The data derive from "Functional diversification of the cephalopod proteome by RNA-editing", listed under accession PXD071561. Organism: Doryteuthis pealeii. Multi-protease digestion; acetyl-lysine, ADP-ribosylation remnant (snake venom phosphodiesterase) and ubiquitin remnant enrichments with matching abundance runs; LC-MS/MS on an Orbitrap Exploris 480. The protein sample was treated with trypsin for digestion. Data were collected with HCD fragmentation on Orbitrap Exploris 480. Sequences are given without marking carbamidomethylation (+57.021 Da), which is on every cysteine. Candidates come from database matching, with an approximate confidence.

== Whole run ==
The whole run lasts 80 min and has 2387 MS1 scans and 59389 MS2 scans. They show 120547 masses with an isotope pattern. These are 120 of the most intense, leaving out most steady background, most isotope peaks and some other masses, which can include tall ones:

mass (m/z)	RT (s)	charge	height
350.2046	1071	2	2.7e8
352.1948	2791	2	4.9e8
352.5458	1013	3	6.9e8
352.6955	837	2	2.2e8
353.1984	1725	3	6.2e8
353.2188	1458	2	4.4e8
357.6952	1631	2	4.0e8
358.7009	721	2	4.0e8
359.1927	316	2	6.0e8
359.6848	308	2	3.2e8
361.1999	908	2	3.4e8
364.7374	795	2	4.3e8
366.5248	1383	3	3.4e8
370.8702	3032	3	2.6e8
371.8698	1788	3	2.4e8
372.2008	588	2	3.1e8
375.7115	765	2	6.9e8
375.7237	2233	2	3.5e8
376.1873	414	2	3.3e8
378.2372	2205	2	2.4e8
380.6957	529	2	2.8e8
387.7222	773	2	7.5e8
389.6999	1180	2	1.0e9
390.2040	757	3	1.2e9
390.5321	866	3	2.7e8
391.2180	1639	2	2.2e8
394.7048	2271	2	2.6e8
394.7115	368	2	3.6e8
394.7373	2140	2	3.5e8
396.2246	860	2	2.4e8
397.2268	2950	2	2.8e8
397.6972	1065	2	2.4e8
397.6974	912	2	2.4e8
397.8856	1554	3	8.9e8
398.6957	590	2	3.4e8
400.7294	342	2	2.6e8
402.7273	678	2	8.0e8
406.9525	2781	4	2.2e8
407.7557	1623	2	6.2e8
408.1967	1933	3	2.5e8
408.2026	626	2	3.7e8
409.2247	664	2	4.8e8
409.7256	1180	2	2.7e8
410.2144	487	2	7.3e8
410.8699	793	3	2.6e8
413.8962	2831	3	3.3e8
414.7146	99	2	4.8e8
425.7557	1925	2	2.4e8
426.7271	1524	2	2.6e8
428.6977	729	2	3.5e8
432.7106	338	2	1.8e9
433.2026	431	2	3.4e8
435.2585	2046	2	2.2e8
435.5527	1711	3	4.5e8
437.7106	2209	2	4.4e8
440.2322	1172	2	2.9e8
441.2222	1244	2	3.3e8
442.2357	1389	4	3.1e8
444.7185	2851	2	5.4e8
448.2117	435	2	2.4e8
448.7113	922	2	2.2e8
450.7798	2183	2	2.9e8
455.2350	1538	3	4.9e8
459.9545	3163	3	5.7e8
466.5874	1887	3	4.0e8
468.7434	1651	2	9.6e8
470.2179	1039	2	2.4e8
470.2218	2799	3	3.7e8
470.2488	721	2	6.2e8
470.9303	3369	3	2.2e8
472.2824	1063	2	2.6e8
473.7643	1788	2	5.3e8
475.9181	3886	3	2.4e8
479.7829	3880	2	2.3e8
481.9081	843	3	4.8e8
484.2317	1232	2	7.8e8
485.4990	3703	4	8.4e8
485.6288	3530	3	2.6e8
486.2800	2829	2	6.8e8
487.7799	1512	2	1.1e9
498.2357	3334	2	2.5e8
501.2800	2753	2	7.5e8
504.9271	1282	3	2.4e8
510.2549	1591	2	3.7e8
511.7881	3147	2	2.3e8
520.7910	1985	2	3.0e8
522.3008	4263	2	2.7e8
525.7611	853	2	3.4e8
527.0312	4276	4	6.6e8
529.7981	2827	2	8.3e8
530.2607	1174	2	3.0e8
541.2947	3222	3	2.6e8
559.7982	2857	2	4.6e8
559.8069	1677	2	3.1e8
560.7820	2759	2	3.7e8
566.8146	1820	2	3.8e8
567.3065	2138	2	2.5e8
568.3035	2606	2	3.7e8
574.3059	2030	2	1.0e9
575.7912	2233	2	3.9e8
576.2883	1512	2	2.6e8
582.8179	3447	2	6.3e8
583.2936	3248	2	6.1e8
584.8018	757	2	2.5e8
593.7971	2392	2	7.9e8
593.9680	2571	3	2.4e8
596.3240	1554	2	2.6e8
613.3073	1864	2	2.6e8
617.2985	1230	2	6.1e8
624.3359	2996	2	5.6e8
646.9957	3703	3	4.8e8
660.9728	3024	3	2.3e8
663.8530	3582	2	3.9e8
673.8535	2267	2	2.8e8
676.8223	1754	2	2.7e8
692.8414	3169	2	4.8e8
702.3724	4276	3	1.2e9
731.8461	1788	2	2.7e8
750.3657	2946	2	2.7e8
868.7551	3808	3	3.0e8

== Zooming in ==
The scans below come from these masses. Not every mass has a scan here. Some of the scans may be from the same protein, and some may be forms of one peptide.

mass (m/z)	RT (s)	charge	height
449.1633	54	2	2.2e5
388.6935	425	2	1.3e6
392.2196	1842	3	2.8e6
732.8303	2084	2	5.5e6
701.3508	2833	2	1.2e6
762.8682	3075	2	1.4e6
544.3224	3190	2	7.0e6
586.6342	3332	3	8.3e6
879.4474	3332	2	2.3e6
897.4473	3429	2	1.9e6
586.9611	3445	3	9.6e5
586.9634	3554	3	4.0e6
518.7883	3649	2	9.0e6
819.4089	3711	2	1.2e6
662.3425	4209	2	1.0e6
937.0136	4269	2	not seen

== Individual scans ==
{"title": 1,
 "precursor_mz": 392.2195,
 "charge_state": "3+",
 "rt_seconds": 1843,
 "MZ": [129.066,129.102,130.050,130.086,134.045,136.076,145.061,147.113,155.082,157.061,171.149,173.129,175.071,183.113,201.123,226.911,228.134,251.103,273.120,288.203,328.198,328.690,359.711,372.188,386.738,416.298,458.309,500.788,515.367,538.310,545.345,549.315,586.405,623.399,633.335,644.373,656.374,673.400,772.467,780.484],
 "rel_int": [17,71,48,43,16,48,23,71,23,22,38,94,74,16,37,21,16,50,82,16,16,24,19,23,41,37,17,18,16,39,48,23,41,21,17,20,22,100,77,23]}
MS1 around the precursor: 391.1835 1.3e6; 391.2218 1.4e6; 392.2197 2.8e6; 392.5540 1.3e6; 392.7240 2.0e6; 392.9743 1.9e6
Best hit: unassigned

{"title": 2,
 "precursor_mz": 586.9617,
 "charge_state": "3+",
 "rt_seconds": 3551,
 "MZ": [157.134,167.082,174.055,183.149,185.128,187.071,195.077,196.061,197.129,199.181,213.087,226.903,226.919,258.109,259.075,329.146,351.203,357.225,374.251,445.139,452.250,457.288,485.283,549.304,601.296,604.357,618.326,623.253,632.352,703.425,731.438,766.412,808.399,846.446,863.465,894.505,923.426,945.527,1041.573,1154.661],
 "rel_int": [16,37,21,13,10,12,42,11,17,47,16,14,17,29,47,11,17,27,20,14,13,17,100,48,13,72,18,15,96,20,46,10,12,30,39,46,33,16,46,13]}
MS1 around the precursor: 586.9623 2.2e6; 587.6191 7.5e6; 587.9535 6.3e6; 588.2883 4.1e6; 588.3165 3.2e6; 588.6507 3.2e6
Best hit: no reliable match

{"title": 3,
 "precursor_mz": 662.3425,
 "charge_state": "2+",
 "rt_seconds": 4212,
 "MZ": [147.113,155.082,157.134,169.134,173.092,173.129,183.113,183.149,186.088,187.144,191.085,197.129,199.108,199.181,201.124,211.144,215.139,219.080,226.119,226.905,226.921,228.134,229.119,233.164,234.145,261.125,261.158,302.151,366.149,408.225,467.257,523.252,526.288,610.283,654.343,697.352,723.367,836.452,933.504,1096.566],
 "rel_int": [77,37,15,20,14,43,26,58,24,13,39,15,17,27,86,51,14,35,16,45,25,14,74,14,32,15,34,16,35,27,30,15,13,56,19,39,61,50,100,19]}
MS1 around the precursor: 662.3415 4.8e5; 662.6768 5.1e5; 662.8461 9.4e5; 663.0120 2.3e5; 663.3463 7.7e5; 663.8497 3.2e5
Best hit: no peptide assigned

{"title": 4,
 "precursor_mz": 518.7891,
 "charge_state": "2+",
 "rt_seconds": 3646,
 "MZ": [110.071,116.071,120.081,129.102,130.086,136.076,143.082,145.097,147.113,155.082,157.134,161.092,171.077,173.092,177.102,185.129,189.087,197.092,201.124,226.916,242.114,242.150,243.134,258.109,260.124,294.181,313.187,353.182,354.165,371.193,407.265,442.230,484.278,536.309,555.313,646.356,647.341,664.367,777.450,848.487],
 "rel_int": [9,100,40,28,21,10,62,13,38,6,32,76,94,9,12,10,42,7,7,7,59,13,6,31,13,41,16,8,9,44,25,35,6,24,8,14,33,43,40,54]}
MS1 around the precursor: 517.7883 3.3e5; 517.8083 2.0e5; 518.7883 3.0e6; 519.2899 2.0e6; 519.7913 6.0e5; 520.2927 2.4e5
Best hit: STAIQELFK, firm
Annotation: 120.081 (imm(F)) | 129.102 (y1-H2O) | 130.086 (y1-NH3) | 145.097 (internal TA-CO) | 147.113 (y1) | 155.082 (internal TA-H2O) | 157.134 (internal AI-CO) | 161.092 (a2) | 171.077 (b2-H2O) | 173.092 (internal TA) | 185.129 (internal AI) | 189.087 (b2) | 242.114 (b3-H2O) | 242.150 (internal IQ) | 243.134 (internal EL) | 258.109 (internal QE) | 260.124 (b3) | 294.181 (y2) | 313.187 (internal AIQ) | 353.182 (internal IQE-H2O) | 371.193 (internal IQE) | 407.265 (y3) | 442.230 (internal AIQE) | 484.278 (internal IQEL) | 536.309 (y4) | 646.356 (y5-H2O) | 647.341 (y5-NH3) | 664.367 (y5) | 777.450 (y6) | 848.487 (y7)

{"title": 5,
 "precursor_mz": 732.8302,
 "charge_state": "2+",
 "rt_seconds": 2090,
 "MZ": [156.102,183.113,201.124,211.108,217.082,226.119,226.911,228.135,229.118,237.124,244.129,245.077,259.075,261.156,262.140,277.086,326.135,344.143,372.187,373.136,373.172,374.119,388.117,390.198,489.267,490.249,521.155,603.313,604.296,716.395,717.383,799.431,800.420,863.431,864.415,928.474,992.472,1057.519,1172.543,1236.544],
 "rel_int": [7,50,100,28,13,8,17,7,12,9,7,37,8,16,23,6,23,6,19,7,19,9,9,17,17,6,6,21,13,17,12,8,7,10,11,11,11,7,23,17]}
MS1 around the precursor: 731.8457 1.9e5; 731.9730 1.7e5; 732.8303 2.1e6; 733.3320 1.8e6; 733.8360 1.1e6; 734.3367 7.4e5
Best hit: EVDEQ(deam)M(ox)LNVQN(deam)K, speculative or EVDEQ(deam)M(ox)LNVQ(deam)NK, speculative or EVDEQM(ox)LN(deam)VQ(deam)NK, speculative or EVDEQM(ox)LN(deam)VQN(deam)K, speculative
Localization is not certain.
Annotation for the leading candidate: 201.124 (a2) | 211.108 (b2-H2O) | 217.082 (internal DE-CO) | 228.135 (internal LN) | 229.118 (b2) | 244.129 (y2-H2O) | 245.077 (internal DE) | 262.140 (y2) | 277.086 (internal Q(deam)M(ox)) | 326.135 (b3-H2O) | 344.143 (b3) | 372.187 (y3-H2O) | 373.172 (y3-NH3) | 374.119 (internal DEQ(deam)) | 390.198 (y3) | 489.267 (y4) | 521.155 (internal DEQ(deam)M(ox)) | 603.313 (y5) | 716.395 (y6) | 799.431 (y7-CH4SO) | 863.431 (y7) | 928.474 (y8-CH4SO) | 992.472 (y8) | 1057.519 (y9-CH4SO) | 1172.543 (y10-CH4SO) | 1236.544 (y10)

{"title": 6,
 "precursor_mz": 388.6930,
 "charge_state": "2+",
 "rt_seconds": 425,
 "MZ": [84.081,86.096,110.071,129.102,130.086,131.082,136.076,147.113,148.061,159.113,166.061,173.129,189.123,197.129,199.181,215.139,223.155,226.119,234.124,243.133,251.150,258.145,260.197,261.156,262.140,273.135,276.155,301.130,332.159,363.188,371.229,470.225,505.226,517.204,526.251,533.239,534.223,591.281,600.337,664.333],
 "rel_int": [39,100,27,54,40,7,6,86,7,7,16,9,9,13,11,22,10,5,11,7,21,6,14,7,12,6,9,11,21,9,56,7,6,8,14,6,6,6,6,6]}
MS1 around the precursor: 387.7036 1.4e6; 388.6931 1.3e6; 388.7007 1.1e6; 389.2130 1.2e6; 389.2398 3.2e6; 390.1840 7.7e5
Best hit: unknown

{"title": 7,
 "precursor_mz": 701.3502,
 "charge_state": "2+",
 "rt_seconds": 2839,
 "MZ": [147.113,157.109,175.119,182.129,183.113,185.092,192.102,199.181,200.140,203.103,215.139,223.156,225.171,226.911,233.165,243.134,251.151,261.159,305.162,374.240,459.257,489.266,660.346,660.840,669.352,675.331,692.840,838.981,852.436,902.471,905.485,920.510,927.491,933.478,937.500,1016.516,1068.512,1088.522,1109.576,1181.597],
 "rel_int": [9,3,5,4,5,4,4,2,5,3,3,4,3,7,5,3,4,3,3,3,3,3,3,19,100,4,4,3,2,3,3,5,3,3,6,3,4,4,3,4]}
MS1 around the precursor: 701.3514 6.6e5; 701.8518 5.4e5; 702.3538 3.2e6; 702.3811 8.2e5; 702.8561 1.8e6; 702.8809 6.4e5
Best hit: RISEQFTAM(ox)FR, tentative
Annotation: 157.109 (y1-H2O) | 175.119 (y1) | 305.162 (y2-NH3) | 669.352 (precursor-CH4SO++) | 692.840 (precursor-NH3++) | 852.436 (y7-CH4SO) | 905.485 (a8) | 933.478 (b8) | 1016.516 (b9-CH4SO) | 1068.512 (y9-CH4SO) | 1181.597 (y10-CH4SO)

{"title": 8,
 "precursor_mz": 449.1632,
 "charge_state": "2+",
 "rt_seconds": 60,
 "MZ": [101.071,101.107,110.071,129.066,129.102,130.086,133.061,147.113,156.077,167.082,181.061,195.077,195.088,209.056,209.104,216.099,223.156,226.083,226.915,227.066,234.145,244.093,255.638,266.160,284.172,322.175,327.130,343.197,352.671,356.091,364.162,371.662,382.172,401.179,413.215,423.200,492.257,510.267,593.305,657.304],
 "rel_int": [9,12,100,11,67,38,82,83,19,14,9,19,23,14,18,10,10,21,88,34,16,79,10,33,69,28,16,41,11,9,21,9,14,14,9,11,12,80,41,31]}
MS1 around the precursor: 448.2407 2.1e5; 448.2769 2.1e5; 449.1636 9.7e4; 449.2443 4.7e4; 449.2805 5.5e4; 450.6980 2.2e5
Best hit: no peptide assigned

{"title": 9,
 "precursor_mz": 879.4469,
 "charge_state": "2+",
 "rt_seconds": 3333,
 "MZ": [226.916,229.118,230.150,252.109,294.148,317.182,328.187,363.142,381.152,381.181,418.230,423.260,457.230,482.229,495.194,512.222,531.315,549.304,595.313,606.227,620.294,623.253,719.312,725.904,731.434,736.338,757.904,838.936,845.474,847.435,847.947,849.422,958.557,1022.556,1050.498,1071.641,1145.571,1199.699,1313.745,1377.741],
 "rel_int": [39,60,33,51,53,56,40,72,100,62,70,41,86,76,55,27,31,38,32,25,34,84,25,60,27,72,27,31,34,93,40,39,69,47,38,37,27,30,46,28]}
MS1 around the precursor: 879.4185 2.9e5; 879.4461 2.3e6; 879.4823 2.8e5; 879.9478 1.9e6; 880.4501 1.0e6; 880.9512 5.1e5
Best hit: NEHNQILNSLLTSM(ox)K, firm
Annotation: 230.150 (y2-CH4SO) | 252.109 (internal HN) | 294.148 (y2) | 317.182 (y3-CH4SO) | 363.142 (b3-H2O) | 381.152 (b3) | 381.181 (y3) | 418.230 (y4-CH4SO) | 482.229 (y4) | 495.194 (b4) | 531.315 (y5-CH4SO) | 595.313 (y5) | 606.227 (b5-NH3) | 623.253 (b5) | 719.312 (b6-NH3) | 725.904 (y13-CH4SO++) | 731.434 (y7-CH4SO) | 736.338 (b6) | 757.904 (y13++) | 845.474 (y8-CH4SO) | 849.422 (b7) | 958.557 (y9-CH4SO) | 1022.556 (y9) | 1050.498 (b9) | 1071.641 (y10-CH4SO) | 1145.571 (b10-H2O) | 1199.699 (y11-CH4SO) | 1313.745 (y12-CH4SO) | 1377.741 (y12)

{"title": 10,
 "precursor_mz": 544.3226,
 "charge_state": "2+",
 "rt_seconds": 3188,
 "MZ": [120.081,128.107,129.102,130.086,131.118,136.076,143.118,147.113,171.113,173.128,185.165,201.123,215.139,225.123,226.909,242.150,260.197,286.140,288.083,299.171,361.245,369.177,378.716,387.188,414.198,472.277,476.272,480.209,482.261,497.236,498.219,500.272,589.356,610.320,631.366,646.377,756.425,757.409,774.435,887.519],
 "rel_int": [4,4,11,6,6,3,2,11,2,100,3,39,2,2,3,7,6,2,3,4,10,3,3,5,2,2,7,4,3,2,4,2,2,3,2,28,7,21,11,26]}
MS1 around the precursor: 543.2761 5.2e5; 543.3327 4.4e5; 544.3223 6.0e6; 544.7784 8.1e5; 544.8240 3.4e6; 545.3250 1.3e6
Best hit: TVIQGLDTLK, firm
Annotation: 129.102 (y1-H2O) | 130.086 (y1-NH3) | 143.118 (internal GL-CO) | 147.113 (y1) | 171.113 (internal GL) | 173.128 (a2) | 201.123 (b2) | 215.139 (internal TL) | 242.150 (internal IQ) | 260.197 (y2) | 286.140 (internal GLD) | 299.171 (internal IQG) | 361.245 (y3) | 378.716 (y7-H2O++) | 387.188 (internal GLDT) | 414.198 (internal QGLD) | 476.272 (y4) | 482.261 (b5-NH3) | 589.356 (y5) | 646.377 (y6) | 756.425 (y7-H2O) | 757.409 (y7-NH3) | 774.435 (y7) | 887.519 (y8)

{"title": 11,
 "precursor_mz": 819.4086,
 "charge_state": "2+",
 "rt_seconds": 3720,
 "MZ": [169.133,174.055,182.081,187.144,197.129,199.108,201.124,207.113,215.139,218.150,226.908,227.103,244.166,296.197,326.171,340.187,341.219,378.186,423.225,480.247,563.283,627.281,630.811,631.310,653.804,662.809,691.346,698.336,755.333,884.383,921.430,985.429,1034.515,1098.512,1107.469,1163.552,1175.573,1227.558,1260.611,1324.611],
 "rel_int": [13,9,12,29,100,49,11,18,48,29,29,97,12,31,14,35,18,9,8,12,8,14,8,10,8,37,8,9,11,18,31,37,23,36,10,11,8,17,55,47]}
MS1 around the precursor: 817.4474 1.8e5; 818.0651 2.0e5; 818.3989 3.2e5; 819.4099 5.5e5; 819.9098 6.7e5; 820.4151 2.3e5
Best hit: LTVPELTQEM(ox)FDAK, firm
Annotation: 187.144 (a2) | 197.129 (b2-H2O) | 199.108 (internal PE-CO) | 201.124 (y2-NH3) | 215.139 (b2) | 218.150 (y2) | 227.103 (internal PE) | 296.197 (b3-H2O) | 326.171 (internal VPE) | 340.187 (internal PEL) | 480.247 (y4) | 563.283 (y5-CH4SO) | 627.281 (y5) | 630.811 (y11-CH4SO++) | 631.310 (y11-CH4SO++ 13C) | 653.804 (y11-H2O++) | 662.809 (y11++) | 698.336 (internal PELTQE) | 884.383 (y7) | 921.430 (y8-CH4SO) | 985.429 (y8) | 1034.515 (y9-CH4SO) | 1098.512 (y9) | 1163.552 (y10-CH4SO) | 1227.558 (y10) | 1260.611 (y11-CH4SO) | 1324.611 (y11)

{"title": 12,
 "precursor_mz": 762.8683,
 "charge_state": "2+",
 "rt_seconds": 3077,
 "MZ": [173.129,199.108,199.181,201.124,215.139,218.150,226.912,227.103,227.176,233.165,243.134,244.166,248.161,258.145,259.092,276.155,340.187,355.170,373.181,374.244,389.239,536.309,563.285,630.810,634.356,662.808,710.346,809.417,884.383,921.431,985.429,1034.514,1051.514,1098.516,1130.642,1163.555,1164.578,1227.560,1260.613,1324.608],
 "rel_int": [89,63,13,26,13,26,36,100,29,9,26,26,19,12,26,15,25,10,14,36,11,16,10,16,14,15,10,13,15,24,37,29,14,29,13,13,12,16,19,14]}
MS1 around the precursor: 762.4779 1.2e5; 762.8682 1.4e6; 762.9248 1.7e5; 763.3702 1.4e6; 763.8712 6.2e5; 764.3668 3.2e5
Compared with scan 11, this peptide measures about 113.08 Da lighter. Shared peaks include that scan's y2, y7, y8, y9, y10, y11 and y11++.
Best hit: TVPELTQEM(ox)FDAK, firm
Annotation: 173.129 (a2) | 201.124 (b2) | 218.150 (y2) | 340.187 (internal PEL) | 563.285 (y5-CH4SO) | 630.810 (y11-CH4SO++) | 662.808 (y11++) | 884.383 (y7) | 921.431 (y8-CH4SO) | 985.429 (y8) | 1034.514 (y9-CH4SO) | 1098.516 (y9) | 1163.555 (y10-CH4SO) | 1227.560 (y10) | 1260.613 (y11-CH4SO) | 1324.608 (y11)

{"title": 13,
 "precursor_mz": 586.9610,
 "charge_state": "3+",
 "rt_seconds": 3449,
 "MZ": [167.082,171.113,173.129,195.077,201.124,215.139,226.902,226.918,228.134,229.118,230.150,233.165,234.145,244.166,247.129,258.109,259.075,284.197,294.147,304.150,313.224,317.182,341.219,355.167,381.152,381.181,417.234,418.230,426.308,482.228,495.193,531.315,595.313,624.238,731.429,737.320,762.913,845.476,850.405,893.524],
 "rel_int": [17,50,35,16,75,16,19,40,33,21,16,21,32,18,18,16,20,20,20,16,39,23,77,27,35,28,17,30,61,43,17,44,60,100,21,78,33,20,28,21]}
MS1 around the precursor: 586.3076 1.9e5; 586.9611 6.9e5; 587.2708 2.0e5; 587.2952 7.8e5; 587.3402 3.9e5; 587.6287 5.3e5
Compared with scan 9, this peptide measures about 0.98 Da heavier. Recurring here: that scan's b3, b4, y2, y3, y4 and y5. Shifted by that mass: that scan's b5 to 624.238, b6 to 737.320, b7 to 850.405.
Best hit: NEHNQ(deam)ILNSLLTSM(ox)K, good or NEHN(deam)QILNSLLTSM(ox)K, speculative
Localization is not certain.
Annotation for the leading candidate: 230.150 (y2-CH4SO) | 294.147 (y2) | 317.182 (y3-CH4SO) | 341.219 (internal ILN) | 381.152 (b3) | 381.181 (y3) | 418.230 (y4-CH4SO) | 482.228 (y4) | 495.193 (b4) | 531.315 (y5-CH4SO) | 595.313 (y5) | 624.238 (b5) | 731.429 (y7-CH4SO) | 737.320 (b6) | 845.476 (y8-CH4SO) | 850.405 (b7)

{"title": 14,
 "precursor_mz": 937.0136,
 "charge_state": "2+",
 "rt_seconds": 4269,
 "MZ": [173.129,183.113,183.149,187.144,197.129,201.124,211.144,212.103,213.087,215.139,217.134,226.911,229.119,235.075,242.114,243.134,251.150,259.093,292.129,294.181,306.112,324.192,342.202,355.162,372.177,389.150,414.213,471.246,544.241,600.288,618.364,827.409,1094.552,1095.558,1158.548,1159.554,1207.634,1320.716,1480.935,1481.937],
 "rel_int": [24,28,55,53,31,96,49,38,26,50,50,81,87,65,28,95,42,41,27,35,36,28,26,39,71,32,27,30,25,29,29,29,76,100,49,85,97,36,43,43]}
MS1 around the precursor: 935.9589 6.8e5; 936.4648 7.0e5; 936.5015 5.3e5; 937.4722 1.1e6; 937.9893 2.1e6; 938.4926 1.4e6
Best hit: MSATFIGKSTAIQELFK as its M+1 isotope, tentative
Annotation: 294.181 (y2) | 1095.558 (b11)

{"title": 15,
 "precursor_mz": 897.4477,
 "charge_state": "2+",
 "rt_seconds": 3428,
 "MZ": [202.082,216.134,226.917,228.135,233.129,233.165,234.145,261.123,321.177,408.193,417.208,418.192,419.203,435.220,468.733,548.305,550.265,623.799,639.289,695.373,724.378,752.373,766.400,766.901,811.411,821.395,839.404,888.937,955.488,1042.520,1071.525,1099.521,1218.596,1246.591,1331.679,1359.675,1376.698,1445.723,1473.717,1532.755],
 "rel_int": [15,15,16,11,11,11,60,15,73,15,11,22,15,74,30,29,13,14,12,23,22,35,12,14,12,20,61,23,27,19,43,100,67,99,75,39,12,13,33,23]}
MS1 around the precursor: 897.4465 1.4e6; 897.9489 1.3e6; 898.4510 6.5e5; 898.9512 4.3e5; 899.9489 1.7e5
Best hit: unassigned

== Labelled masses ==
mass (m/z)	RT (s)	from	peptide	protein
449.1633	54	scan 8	unknown	-
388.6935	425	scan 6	unknown	-
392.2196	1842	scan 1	unknown	-
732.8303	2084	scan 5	EVDEQ(deam)M(ox)LNVQN(deam)K (site uncertain)	Tubulin beta chain (A4D0I1)
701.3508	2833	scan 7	RISEQFTAM(ox)FR (uncertain)	Tubulin beta chain (A4D0I1), if the peptide is right
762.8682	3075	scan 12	TVPELTQEM(ox)FDAK	Tubulin beta chain (A4D0I1)
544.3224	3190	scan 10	TVIQGLDTLK	Kinesin light chain (P46825)
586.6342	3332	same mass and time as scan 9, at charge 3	NEHNQILNSLLTSM(ox)K	Kinesin light chain (P46825)
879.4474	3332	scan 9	NEHNQILNSLLTSM(ox)K	Kinesin light chain (P46825)
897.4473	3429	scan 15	unknown	-
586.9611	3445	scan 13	NEHNQ(deam)ILNSLLTSM(ox)K (site uncertain)	Kinesin light chain (P46825)
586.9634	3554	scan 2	unknown	-
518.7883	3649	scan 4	STAIQELFK	Tubulin beta chain (A4D0I1)
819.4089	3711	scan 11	LTVPELTQEM(ox)FDAK	Tubulin beta chain (A4D0I1)
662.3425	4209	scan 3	unknown	-
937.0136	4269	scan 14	MSATFIGKSTAIQELFK as its M+1 isotope (only a guess)	Tubulin beta chain (A4D0I1), if the peptide is right

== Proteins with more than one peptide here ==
- Scans 4, 5, 11 and 12: 4 peptides of Tubulin beta chain (A4D0I1, Doryteuthis pealeii). These scans cover residues 284-297, 325-336 and 371-379 of its 444 residues. Scans 7 and 14 may belong here too.
- Scans 9, 10 and 13: 2 peptides of Kinesin light chain (P46825, Doryteuthis pealeii). These scans cover residues 35-59 of its 571 residues.